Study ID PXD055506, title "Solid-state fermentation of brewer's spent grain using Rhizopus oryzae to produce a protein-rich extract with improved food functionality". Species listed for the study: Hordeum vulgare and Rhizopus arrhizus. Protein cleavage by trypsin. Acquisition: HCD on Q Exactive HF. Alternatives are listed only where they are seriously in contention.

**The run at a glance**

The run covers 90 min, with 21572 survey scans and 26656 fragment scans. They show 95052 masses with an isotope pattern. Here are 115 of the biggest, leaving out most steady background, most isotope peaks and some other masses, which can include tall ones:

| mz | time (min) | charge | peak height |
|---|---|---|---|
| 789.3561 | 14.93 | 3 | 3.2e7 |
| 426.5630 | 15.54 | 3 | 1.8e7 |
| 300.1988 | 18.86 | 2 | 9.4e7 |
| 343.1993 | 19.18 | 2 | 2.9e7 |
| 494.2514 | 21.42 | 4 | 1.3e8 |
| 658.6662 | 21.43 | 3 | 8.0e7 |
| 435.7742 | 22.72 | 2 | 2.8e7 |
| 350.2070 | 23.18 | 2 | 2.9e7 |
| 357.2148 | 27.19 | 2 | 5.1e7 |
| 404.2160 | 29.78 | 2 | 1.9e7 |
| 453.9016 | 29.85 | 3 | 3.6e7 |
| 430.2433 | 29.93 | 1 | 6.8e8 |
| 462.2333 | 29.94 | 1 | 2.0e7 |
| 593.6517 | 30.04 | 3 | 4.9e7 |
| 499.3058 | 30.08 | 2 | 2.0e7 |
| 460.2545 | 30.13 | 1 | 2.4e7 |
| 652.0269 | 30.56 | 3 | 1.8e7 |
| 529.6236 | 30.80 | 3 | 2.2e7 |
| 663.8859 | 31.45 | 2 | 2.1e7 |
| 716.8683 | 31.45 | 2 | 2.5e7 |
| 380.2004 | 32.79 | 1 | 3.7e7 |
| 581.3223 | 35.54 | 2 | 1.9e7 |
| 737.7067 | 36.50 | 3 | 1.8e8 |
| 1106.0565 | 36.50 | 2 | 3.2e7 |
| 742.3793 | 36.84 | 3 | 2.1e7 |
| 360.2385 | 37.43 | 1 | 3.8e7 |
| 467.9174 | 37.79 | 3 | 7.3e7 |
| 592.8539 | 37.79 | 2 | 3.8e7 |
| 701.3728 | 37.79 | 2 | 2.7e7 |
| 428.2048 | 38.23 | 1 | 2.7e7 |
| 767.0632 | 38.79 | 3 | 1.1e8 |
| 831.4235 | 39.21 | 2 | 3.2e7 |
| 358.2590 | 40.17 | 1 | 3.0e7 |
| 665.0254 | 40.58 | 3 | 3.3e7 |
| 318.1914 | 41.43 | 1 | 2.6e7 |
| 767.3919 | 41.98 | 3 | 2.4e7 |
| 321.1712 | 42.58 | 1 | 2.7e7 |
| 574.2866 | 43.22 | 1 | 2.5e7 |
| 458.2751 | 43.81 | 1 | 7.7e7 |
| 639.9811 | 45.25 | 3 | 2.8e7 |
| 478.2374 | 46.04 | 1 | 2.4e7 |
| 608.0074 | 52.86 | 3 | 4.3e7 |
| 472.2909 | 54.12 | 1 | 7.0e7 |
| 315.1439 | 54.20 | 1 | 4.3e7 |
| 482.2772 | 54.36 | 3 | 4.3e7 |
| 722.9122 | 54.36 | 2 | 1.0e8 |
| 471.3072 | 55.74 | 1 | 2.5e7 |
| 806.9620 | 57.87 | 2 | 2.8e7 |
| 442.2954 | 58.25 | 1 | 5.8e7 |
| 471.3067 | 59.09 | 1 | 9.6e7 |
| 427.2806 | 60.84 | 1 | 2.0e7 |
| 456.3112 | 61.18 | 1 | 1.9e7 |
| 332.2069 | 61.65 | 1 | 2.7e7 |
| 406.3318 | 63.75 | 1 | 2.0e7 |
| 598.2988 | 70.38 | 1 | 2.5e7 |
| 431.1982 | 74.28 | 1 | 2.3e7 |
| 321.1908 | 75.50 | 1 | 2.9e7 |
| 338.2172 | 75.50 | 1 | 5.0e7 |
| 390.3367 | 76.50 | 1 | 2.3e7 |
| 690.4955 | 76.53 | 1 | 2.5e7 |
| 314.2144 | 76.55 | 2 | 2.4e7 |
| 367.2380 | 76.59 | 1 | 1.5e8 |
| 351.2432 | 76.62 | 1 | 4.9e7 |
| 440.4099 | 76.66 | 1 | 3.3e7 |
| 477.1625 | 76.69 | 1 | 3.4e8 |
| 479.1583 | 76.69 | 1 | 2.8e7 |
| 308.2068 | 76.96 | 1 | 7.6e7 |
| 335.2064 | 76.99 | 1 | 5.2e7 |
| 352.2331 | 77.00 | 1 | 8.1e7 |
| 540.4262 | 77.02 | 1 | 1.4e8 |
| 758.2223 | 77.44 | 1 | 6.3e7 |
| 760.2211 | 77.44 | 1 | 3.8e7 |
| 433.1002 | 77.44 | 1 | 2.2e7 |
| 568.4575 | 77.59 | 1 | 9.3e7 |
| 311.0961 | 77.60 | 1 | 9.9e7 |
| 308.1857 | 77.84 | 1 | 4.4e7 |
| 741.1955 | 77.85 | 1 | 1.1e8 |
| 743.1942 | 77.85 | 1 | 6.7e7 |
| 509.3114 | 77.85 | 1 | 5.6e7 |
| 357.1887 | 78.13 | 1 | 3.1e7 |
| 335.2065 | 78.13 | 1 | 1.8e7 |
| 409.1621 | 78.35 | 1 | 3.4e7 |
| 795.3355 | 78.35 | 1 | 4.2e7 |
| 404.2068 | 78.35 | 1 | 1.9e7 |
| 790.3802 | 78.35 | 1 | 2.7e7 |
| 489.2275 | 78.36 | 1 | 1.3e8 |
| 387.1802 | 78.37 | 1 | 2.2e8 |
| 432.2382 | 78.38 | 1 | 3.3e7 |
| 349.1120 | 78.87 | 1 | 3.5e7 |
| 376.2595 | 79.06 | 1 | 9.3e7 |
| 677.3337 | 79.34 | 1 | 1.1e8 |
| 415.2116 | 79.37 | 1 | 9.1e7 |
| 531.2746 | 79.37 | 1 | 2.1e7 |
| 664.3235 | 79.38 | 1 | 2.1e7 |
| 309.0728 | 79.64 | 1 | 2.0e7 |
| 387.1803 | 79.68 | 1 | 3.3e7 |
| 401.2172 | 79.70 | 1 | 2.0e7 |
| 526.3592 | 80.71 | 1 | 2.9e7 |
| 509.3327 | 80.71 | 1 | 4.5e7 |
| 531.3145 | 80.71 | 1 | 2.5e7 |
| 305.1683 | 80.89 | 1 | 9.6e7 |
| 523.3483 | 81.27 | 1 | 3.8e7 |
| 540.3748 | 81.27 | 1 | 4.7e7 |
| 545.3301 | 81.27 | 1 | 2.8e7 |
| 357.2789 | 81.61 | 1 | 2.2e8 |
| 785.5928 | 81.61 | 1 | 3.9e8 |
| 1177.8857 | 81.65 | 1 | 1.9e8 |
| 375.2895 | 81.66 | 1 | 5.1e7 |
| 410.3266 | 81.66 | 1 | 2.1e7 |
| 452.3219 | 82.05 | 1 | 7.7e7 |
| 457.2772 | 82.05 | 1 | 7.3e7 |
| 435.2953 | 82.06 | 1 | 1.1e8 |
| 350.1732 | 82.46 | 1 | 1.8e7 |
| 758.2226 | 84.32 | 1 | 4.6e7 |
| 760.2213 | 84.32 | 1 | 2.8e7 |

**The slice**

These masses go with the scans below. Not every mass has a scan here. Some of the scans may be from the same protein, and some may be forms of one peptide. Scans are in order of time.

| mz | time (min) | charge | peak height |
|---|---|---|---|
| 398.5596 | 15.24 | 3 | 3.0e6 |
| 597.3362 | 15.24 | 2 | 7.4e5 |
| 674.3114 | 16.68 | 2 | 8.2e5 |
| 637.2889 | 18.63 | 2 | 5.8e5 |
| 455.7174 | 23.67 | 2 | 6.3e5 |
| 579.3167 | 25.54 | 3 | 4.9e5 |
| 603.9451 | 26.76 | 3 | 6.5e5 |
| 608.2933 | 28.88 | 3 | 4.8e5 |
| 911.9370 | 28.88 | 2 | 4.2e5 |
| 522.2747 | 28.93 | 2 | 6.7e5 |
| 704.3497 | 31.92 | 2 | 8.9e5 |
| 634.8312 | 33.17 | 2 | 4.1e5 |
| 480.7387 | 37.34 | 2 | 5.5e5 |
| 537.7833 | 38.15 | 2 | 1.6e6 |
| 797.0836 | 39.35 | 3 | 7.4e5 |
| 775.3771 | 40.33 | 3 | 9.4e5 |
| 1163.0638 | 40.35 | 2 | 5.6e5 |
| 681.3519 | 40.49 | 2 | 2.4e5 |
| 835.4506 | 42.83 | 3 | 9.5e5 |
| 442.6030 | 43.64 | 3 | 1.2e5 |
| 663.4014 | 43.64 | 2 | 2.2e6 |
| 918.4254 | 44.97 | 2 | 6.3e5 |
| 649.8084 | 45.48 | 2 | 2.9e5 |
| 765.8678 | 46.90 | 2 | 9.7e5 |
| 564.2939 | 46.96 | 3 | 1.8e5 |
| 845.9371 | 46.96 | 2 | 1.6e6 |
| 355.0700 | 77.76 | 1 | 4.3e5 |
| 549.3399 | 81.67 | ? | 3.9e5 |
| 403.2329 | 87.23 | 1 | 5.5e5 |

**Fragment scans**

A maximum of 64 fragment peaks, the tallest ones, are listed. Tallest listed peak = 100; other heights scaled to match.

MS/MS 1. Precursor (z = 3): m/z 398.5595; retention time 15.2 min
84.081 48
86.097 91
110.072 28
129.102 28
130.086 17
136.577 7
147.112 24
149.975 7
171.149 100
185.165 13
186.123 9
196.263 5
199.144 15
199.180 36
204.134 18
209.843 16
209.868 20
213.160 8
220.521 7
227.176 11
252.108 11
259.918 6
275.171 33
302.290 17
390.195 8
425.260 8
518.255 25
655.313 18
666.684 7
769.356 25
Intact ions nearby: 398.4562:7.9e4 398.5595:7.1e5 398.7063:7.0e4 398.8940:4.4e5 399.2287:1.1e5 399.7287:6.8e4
Peak annotations:
147.112 y1 +K
204.134 y2 +G
275.171 y3 +A
390.195 y4 +D
518.255 y6 +GA
655.313 y7 +H
769.356 y8 +N
199.144 b2 +VV
129.102 y1-H2O
130.086 y1-NH3
186.123 y2-H2O
171.149 a2
185.165 int(VL-CO)
199.180 int(LI-CO)
213.160 int(VL)
227.176 int(LI)
252.108 int(NH)
84.081 Imm-K-NH3
86.097 Imm-L/I
110.072 Imm-H
Top candidate: VVLINHGADAGK, 99%
Protein: CID domain-containing protein (G6F51_011383, A0A9P6XZP1)

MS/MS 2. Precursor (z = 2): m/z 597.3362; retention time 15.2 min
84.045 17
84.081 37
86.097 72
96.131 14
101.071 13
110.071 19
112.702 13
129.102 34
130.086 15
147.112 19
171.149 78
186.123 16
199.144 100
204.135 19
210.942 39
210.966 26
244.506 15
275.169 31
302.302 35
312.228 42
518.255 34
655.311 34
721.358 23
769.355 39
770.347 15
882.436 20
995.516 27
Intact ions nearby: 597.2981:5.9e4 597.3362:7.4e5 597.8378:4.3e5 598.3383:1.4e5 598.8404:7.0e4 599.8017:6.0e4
Same neutral mass as scan 1, in a different charge state and at about the same time. The peaks in common include scan 1's b2, y1, y2, y3, y6, y7 and y8.
Peak annotations:
147.112 y1 +K
204.135 y2 +G
275.169 y3 +A
518.255 y6 +GAD
655.311 y7 +H
769.355 y8 +N
882.436 y9 +I
995.516 y10 +L
199.144 b2 +VV
312.228 b3 +L
129.102 y1-H2O
130.086 y1-NH3
186.123 y2-H2O
171.149 a2
84.081 Imm-K-NH3
86.097 Imm-L/I
110.071 Imm-H
Top candidate: VVLINHGADAGK, 99%
Protein: CID domain-containing protein (G6F51_011383, A0A9P6XZP1)

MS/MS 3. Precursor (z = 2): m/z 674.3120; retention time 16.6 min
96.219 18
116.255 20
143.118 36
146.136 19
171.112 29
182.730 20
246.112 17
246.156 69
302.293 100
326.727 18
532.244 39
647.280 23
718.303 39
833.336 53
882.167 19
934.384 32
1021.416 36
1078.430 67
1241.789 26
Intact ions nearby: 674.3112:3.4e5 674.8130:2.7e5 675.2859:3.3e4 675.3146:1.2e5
Peak annotations:
246.156 y2 +AR
532.244 y5 +NGD
647.280 y6 +D
718.303 y7 +A
833.336 y8 +D
934.384 y9 +T
1021.416 y10 +S
1078.430 y11 +G
143.118 int(GL-CO)
171.112 int(GL)
Top candidate: VGLGSTDADNGDAR, 99%
Protein: Amidohydrolase-related domain-containing protein (G6F51_003684, A0A9P6YH61)

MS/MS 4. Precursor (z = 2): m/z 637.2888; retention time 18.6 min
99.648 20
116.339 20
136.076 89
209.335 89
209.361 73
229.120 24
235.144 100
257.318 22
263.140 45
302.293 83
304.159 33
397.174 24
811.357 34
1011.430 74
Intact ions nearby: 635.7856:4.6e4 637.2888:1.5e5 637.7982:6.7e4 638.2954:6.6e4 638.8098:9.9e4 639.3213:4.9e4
Peak annotations:
304.159 y2 +ER
811.357 y7
1011.430 y9 +AE
263.140 b2 +YV
397.174 y7-H2O 2+
235.144 a2
136.076 Imm-Y
Top candidate: YVAEYATGDER, 90%
Protein: 14-3-3 domain-containing protein (G6F51_000164, A0A9P6YPQ1)

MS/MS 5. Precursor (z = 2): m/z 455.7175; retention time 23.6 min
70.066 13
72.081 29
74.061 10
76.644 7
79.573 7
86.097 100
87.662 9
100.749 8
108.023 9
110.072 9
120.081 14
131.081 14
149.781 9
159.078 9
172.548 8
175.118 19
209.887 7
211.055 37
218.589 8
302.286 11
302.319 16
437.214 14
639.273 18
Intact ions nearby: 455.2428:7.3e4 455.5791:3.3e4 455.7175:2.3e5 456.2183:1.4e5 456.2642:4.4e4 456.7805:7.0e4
Peak annotations:
175.118 y1 +R
437.214 y3 +FD
639.273 y5 +SD
159.078 b2 +AS
131.081 a2
86.097 Imm-L/I
120.081 Imm-F
Top candidate: ASLSDFDR, 95%
Protein: CID domain-containing protein (G6F51_011383, A0A9P6XZP1)

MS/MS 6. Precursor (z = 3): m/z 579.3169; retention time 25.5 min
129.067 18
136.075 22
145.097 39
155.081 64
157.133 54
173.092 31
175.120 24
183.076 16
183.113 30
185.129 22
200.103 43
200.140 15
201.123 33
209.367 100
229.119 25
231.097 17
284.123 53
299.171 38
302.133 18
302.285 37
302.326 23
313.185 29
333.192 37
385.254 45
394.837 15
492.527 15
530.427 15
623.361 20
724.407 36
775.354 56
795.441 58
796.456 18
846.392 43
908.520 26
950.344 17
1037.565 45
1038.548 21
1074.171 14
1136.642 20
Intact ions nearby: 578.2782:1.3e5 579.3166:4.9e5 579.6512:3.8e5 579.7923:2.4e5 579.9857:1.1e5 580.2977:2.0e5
Peak annotations:
175.120 y1 +R
385.254 y3 +PI
623.361 y5 +TH
724.407 y6 +T
795.441 y7 +A
908.520 y8 +L
1037.565 y9 +E
1136.642 y10 +V
173.092 b2 +AT
302.133 b3 +E
155.081 b2-H2O
284.123 b3-H2O
145.097 a2
299.171 int(VAQ)
Top candidate: ATEVAQVELATTHPIR, 99%
Protein: 14-3-3 domain-containing protein (G6F51_000164, A0A9P6YPQ1)

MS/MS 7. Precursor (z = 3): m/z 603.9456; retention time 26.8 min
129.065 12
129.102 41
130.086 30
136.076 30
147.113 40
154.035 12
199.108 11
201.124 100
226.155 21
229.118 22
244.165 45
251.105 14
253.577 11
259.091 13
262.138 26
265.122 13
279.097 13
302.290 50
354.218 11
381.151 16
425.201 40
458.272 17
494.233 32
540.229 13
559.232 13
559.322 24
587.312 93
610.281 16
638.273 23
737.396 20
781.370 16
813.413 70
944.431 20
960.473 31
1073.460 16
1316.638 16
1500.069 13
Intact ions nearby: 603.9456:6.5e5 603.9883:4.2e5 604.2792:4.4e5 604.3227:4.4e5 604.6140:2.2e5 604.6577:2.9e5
Peak annotations:
147.113 y1 +K
262.138 y2 +D
425.201 y3 +Y
540.229 y4 +D
781.370 y7 +AGI
944.431 y8 +Y
1073.460 y9 +E
229.118 b2 +VE
129.102 y1-H2O
130.086 y1-NH3
201.124 a2
136.076 Imm-Y
Top candidate: VEEELHEYAGIDYDK, 99%
Protein: Phosphoenolpyruvate carboxykinase (ATP) (G6F64_004881, A0A9P6XBX0)

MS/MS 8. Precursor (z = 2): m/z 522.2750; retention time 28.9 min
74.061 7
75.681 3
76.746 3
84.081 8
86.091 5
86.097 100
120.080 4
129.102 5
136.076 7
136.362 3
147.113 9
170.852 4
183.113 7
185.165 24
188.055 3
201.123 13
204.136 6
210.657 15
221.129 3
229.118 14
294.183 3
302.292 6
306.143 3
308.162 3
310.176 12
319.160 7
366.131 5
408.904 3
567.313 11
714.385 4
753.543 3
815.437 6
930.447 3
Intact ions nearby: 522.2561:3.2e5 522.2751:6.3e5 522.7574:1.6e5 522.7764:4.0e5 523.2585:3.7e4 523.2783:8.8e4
Peak annotations:
147.113 y1 +K
310.176 y2 +Y
567.313 y5 +SAV
714.385 y6 +F
815.437 y7 +T
930.447 y8 +D
229.118 b2 +LD
129.102 y1-H2O
201.123 a2
306.143 int(FSA)
74.061 Imm-T
84.081 Imm-K-NH3
86.097 Imm-L/I
120.080 Imm-F
136.076 Imm-Y
Top candidate: LDTFSAVYK, 99%
Protein: 40S ribosomal protein S7 (G6F51_007487, A0A9P7C9F8)

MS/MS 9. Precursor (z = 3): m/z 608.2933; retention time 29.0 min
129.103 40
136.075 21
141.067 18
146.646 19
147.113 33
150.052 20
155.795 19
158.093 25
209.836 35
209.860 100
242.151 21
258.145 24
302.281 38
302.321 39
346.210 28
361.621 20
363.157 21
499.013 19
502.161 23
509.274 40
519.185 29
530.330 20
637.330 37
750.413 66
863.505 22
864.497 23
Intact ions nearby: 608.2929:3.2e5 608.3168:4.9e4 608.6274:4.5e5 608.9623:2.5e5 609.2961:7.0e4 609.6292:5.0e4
Peak annotations:
147.113 y1 +K
346.210 y3 +AQ
509.274 y4 +Y
637.330 y5 +Q
750.413 y6 +I
863.505 y7 +I
519.185 b5
129.103 y1-H2O
258.145 y2-NH3
502.161 b5-NH3
242.151 int(QI)
136.075 Imm-Y
Top candidate: GGEM[+15.9949]QPESQIIQYAQK, 90%
Protein: Ricin B lectin domain-containing protein (G6F51_003985, A0A9P6YGF3)

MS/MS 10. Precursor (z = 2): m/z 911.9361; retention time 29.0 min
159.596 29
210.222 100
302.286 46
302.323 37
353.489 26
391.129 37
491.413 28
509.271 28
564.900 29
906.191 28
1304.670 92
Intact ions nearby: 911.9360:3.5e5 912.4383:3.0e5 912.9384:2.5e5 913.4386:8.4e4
Peak annotations:
509.271 y4
1304.670 y11
391.129 b4
Top candidate: GGEM[+15.9949]QPESQIIQYAQK, 60%
Protein: Ricin B lectin domain-containing protein (G6F51_003985, A0A9P6YGF3), if the peptide is right

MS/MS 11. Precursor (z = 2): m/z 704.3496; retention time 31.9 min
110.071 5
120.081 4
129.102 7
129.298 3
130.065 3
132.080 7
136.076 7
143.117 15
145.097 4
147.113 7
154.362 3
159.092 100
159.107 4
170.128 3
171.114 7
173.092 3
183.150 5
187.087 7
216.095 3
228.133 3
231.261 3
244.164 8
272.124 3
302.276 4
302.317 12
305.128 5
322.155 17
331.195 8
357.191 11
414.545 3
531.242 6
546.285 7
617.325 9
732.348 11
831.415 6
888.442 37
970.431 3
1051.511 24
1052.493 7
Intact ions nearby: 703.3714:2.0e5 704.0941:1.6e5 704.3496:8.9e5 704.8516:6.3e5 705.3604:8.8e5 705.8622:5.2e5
Peak annotations:
147.113 y1 +K
244.164 y2 +P
331.195 y3 +S
546.285 y5 +SQ
617.325 y6 +A
732.348 y7 +D
831.415 y8 +V
888.442 y9 +G
1051.511 y10 +Y
171.114 b2 +GI
357.191 b3 +W
129.102 y1-H2O
143.117 a2
216.095 int(SQ)
272.124 int(GVD)
136.076 Imm-Y
159.092 Imm-W
Top candidate: GIWYGVDASQSPK, 99%
Protein: Adenylate kinase (ADK1, A0A9P6XJT8)

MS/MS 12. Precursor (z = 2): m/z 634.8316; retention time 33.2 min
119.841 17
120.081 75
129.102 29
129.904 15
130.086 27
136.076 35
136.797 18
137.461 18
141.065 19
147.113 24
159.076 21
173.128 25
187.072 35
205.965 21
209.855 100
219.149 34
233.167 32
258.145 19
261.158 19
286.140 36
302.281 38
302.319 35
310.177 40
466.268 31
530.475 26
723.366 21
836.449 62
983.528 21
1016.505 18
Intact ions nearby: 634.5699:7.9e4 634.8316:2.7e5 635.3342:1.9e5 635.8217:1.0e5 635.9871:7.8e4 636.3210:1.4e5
Peak annotations:
147.113 y1 +K
310.177 y2 +Y
466.268 y4 +GV
723.366 y6 +EQ
836.449 y7 +L
983.528 y8 +F
187.072 b2 +AD
286.140 b3 +V
129.102 y1-H2O
130.086 y1-NH3
159.076 a2
258.145 a3
233.167 int(FL-CO)
261.158 int(FL)
120.081 Imm-F
136.076 Imm-Y
Top candidate: ADVFLEQGVYK, 99%
Protein: Swiss Army Knife 2H phosphoesterase domain-containing protein (G6F51_007403, A0A9P6Y9D1)

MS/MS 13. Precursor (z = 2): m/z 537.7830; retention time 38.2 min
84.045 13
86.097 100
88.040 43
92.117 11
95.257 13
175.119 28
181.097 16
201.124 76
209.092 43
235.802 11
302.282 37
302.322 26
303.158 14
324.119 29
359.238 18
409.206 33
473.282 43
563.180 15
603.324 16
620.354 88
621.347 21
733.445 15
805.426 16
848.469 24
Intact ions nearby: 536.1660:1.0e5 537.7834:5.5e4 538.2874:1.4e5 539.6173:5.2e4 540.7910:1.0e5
Peak annotations:
175.119 y1 +R
359.238 y3 +AI
473.282 y4 +N
620.354 y5 +F
733.445 y6 +I
848.469 y7 +D
603.324 y5-NH3
209.092 b2-H2O
324.119 b3-H2O
84.045 Imm-E-H2O
86.097 Imm-L/I
88.040 Imm-D
Top candidate: EPDIFNAIR, 99%
Protein: Phosphoenolpyruvate carboxykinase (ATP) (G6F64_004881, A0A9P6XBX0)

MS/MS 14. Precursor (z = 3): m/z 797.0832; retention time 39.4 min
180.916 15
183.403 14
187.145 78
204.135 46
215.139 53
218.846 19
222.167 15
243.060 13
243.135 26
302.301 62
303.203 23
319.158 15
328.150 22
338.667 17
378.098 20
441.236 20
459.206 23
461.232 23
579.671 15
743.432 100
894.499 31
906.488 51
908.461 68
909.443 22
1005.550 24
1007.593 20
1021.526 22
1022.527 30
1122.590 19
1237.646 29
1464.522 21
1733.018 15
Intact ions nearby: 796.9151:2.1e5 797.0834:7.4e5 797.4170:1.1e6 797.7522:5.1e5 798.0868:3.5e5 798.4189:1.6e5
Peak annotations:
204.135 y2 +GK
303.203 y3 +V
743.432 y7
906.488 y8 +Y
1005.550 y9 +V
215.139 b2 +TL
894.499 b9
1007.593 b10 +L
1237.646 b12 +DD
187.145 a2
243.135 int(EI)
328.150 int(PTE)
378.098 int(DDM[+15.9949])
441.236 int(PTEI)
Top candidate: TLTAVHSAILDDM[+15.9949]VYPTEIVGK, 90%
Protein: 40S ribosomal protein S7 (G6F51_007487, A0A9P7C9F8)

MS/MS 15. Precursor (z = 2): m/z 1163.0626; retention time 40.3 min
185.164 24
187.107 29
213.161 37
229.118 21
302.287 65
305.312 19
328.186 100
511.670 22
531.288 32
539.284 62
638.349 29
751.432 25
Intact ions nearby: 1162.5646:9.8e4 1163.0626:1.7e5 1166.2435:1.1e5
Peak annotations:
539.284 y4
638.349 y5 +V
751.432 y6 +I
213.161 b2 +VL
328.186 b3 +D
185.164 a2
229.118 int(LD)
Top candidate: VLDVEDGSTEDDANIIVYTQK as its M+1 isotope, 90%
Protein: Ricin B lectin domain-containing protein (G6F51_003985, A0A9P6YGF3)

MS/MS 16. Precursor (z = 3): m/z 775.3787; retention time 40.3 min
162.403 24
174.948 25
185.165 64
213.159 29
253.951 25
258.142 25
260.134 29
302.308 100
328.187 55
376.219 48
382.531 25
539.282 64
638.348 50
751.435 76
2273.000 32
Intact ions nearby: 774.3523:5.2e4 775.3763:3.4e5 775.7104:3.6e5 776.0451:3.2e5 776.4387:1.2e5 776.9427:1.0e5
Peak annotations:
376.219 y3 +TQK
539.282 y4 +Y
638.348 y5 +V
751.435 y6 +I
213.159 b2 +VL
328.187 b3 +D
258.142 y2-NH3
185.165 a2
Top candidate: VLDVEDGSTEDDANIIVYTQK, 90%
Protein: Ricin B lectin domain-containing protein (G6F51_003985, A0A9P6YGF3)

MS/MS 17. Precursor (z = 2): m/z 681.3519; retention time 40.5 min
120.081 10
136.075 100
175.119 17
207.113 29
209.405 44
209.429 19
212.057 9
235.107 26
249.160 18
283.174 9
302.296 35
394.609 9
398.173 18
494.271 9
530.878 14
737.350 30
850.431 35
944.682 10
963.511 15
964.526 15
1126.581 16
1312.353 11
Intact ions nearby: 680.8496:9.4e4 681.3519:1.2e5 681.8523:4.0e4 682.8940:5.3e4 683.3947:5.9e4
Peak annotations:
175.119 y1 +R
494.271 y4 +ATF
737.350 y6 +NE
850.431 y7 +L
963.511 y8 +L
1126.581 y9 +Y
235.107 b2 +AY
398.173 b3 +Y
207.113 a2
120.081 Imm-F
136.075 Imm-Y
Top candidate: AYYLLNEATFR as its M+1 isotope, 99%
Protein: Lipid droplet-associated perilipin protein (G6F51_008460, A0A9P6Y6Y9)

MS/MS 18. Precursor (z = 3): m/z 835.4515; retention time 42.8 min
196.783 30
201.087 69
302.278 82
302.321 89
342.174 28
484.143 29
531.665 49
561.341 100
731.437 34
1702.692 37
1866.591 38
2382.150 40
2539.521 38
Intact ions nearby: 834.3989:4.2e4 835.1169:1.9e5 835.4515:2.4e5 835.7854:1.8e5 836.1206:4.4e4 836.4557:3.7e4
Peak annotations:
561.341 y5
731.437 y7 +GI
201.087 b2 +AE
342.174 int(QNV)
Top candidate: AEALNQNVHAPSILDQAGIPVAFK as its M+1 isotope, 60%
Protein: Amidohydrolase-related domain-containing protein (G6F51_003684, A0A9P6YH61), if the peptide is right

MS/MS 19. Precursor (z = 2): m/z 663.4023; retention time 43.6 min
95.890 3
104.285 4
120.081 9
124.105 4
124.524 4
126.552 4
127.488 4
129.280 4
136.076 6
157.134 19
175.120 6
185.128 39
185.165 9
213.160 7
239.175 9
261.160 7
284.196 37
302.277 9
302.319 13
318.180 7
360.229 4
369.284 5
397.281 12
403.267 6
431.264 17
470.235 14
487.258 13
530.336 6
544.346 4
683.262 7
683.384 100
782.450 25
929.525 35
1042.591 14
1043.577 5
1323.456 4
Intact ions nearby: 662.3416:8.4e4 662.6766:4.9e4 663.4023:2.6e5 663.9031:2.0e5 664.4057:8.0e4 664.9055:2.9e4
Peak annotations:
175.120 y1 +R
487.258 y4 +PSQ
683.384 y6 +PV
782.450 y7 +V
929.525 y8 +F
1042.591 y9 +I
185.128 b2 +AI
284.196 b3 +V
397.281 b4 +I
544.346 b5 +F
470.235 y4-NH3
157.134 a2
369.284 a4
185.165 int(IV-CO)
213.160 int(IV)
261.160 int(IF)
360.229 int(VIF)
120.081 Imm-F
Top candidate: AIVIFVPVPSQR, 99%
Protein: 40S ribosomal protein S7 (G6F51_007487, A0A9P7C9F8)

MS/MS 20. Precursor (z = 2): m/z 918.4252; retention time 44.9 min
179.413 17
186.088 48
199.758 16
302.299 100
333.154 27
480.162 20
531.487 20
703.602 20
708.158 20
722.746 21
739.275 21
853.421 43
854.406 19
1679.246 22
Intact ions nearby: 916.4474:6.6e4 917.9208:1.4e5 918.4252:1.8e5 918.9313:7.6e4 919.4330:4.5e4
Peak annotations:
853.421 y7
186.088 b2 +AN
333.154 b3 +F
Top candidate: ANFVAYNSDPFEFGTR as its M+1 isotope, 60%
Protein: Amidohydrolase-related domain-containing protein (G6F51_003684, A0A9P6YH61), if the peptide is right

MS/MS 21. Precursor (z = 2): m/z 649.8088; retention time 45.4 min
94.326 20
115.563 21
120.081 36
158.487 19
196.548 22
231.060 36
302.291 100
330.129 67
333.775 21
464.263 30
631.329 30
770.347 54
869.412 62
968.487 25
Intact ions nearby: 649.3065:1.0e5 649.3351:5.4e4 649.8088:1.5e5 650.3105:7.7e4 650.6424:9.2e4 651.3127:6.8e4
Peak annotations:
770.347 y6
869.412 y7 +V
968.487 y8 +V
231.060 b2 +DD
330.129 b3 +V
120.081 Imm-F
Top candidate: DDVVVFDEFGR as its M+1 isotope, 90%
Protein: Methylcrotonoyl-CoA carboxylase subunit alpha, mitochondrial (G6F51_007690, A0A9P6Y845)

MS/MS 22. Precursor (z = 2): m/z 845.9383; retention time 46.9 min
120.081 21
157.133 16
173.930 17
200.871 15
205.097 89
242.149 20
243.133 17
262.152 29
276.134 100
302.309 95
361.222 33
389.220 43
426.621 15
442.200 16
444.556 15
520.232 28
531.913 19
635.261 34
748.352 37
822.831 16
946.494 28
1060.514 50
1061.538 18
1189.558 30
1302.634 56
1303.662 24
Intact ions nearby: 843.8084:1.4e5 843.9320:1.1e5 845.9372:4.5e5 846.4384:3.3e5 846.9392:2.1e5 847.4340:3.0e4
Peak annotations:
262.152 y2 +SR
520.232 y4 +EE
635.261 y5 +D
748.352 y6 +L
946.494 y8 +VV
1060.514 y9 +N
1189.558 y10 +E
1302.634 y11 +L
205.097 b2 +FG
276.134 b3 +A
389.220 b4 +I
361.222 a4
242.149 int(GAI)
243.133 int(LE)
120.081 Imm-F
Top candidate: FGAILENVVLDEESR, 99%
Protein: Phosphoenolpyruvate carboxykinase (ATP) (G6F64_004881, A0A9P6XBX0)

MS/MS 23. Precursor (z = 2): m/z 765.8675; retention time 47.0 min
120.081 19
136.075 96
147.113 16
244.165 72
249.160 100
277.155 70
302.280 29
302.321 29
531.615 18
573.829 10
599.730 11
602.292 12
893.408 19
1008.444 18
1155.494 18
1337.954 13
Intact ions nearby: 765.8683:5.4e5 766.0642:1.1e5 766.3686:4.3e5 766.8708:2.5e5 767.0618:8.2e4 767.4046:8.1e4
Peak annotations:
147.113 y1 +K
244.165 y2 +P
602.292 y5 +GWD
893.408 y8 +GYA
1008.444 y9 +D
1155.494 y10 +F
277.155 b2 +LY
249.160 a2
120.081 Imm-F
136.075 Imm-Y
Top candidate: LYVFDGYAGWDPK, 99%
Protein: Phosphoenolpyruvate carboxykinase (ATP) (G6F64_004881, A0A9P6XBX0)

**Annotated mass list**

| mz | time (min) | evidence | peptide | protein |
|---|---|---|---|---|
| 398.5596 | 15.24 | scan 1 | VVLINHGADAGK | CID domain-containing protein (A0A9P6XZP1) |
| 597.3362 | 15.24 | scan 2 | VVLINHGADAGK | CID domain-containing protein (A0A9P6XZP1) |
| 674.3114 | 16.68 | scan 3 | VGLGSTDADNGDAR | Amidohydrolase-related domain-containing protein (A0A9P6YH61) |
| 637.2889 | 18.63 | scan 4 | YVAEYATGDER | 14-3-3 domain-containing protein (A0A9P6YPQ1) |
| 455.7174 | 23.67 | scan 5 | ASLSDFDR | CID domain-containing protein (A0A9P6XZP1) |
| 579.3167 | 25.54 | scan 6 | ATEVAQVELATTHPIR | 14-3-3 domain-containing protein (A0A9P6YPQ1) |
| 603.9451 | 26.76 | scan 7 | VEEELHEYAGIDYDK | Phosphoenolpyruvate carboxykinase (ATP) (A0A9P6XBX0) |
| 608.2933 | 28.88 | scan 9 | GGEM[+15.9949]QPESQIIQYAQK | Ricin B lectin domain-containing protein (A0A9P6YGF3) |
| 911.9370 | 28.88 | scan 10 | GGEM[+15.9949]QPESQIIQYAQK (uncertain) | Ricin B lectin domain-containing protein (A0A9P6YGF3), if the peptide is right |
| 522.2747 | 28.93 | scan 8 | LDTFSAVYK | 40S ribosomal protein S7 (A0A9P7C9F8) |
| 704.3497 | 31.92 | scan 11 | GIWYGVDASQSPK | ADK1 |
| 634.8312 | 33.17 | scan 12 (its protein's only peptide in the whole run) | ADVFLEQGVYK | Swiss Army Knife 2H phosphoesterase domain-containing protein (A0A9P6Y9D1) (rests on one peptide) |
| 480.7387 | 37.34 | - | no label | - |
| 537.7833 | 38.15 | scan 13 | EPDIFNAIR | Phosphoenolpyruvate carboxykinase (ATP) (A0A9P6XBX0) |
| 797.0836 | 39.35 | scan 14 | TLTAVHSAILDDM[+15.9949]VYPTEIVGK | 40S ribosomal protein S7 (A0A9P7C9F8) |
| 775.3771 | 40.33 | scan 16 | VLDVEDGSTEDDANIIVYTQK | Ricin B lectin domain-containing protein (A0A9P6YGF3) |
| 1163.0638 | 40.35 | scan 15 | VLDVEDGSTEDDANIIVYTQK as its M+1 isotope | Ricin B lectin domain-containing protein (A0A9P6YGF3) |
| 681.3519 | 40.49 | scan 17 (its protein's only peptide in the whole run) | AYYLLNEATFR as its M+1 isotope | Lipid droplet-associated perilipin protein (A0A9P6Y6Y9) (rests on one peptide) |
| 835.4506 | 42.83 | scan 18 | AEALNQNVHAPSILDQAGIPVAFK as its M+1 isotope (uncertain) | Amidohydrolase-related domain-containing protein (A0A9P6YH61), if the peptide is right |
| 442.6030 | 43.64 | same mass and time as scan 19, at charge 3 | AIVIFVPVPSQR | 40S ribosomal protein S7 (A0A9P7C9F8) |
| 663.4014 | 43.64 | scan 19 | AIVIFVPVPSQR | 40S ribosomal protein S7 (A0A9P7C9F8) |
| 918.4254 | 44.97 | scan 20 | ANFVAYNSDPFEFGTR as its M+1 isotope (uncertain) | Amidohydrolase-related domain-containing protein (A0A9P6YH61), if the peptide is right |
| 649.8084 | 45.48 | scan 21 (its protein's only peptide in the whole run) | DDVVVFDEFGR as its M+1 isotope | Methylcrotonoyl-CoA carboxylase subunit alpha, mitochondrial (A0A9P6Y845) (rests on one peptide) |
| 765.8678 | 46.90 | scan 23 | LYVFDGYAGWDPK | Phosphoenolpyruvate carboxykinase (ATP) (A0A9P6XBX0) |
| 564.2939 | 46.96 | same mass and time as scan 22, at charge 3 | FGAILENVVLDEESR | Phosphoenolpyruvate carboxykinase (ATP) (A0A9P6XBX0) |
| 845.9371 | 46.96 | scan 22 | FGAILENVVLDEESR | Phosphoenolpyruvate carboxykinase (ATP) (A0A9P6XBX0) |
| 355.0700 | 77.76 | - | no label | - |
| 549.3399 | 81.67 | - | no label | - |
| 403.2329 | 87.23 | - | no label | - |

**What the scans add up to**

- Scans 1, 2 and 5: 2 peptides of CID domain-containing protein (G6F51_011383, A0A9P6XZP1). These scans cover residues 436-447 and 527-534 of its 558 residues.
- Scans 4 and 6: 2 peptides of 14-3-3 domain-containing protein (G6F51_000164, A0A9P6YPQ1). These scans cover residues 132-142 and 156-171 of its 254 residues.
- Scans 7, 13, 22 and 23: 4 peptides of Phosphoenolpyruvate carboxykinase (ATP) (G6F64_004881, A0A9P6XBX0). These scans cover residues 24-38, 127-139 and 306-329 of its 553 residues.
- Scans 8, 14 and 19: 3 peptides of 40S ribosomal protein S7 (G6F51_007487, A0A9P7C9F8). These scans cover residues 57-68, 117-138 and 166-174 of its 192 residues.
- Scans 9, 15 and 16: 2 peptides of Ricin B lectin domain-containing protein (G6F51_003985, A0A9P6YGF3). These scans cover residues 19-39 and 68-83 of its 147 residues. Scan 10 may belong here too.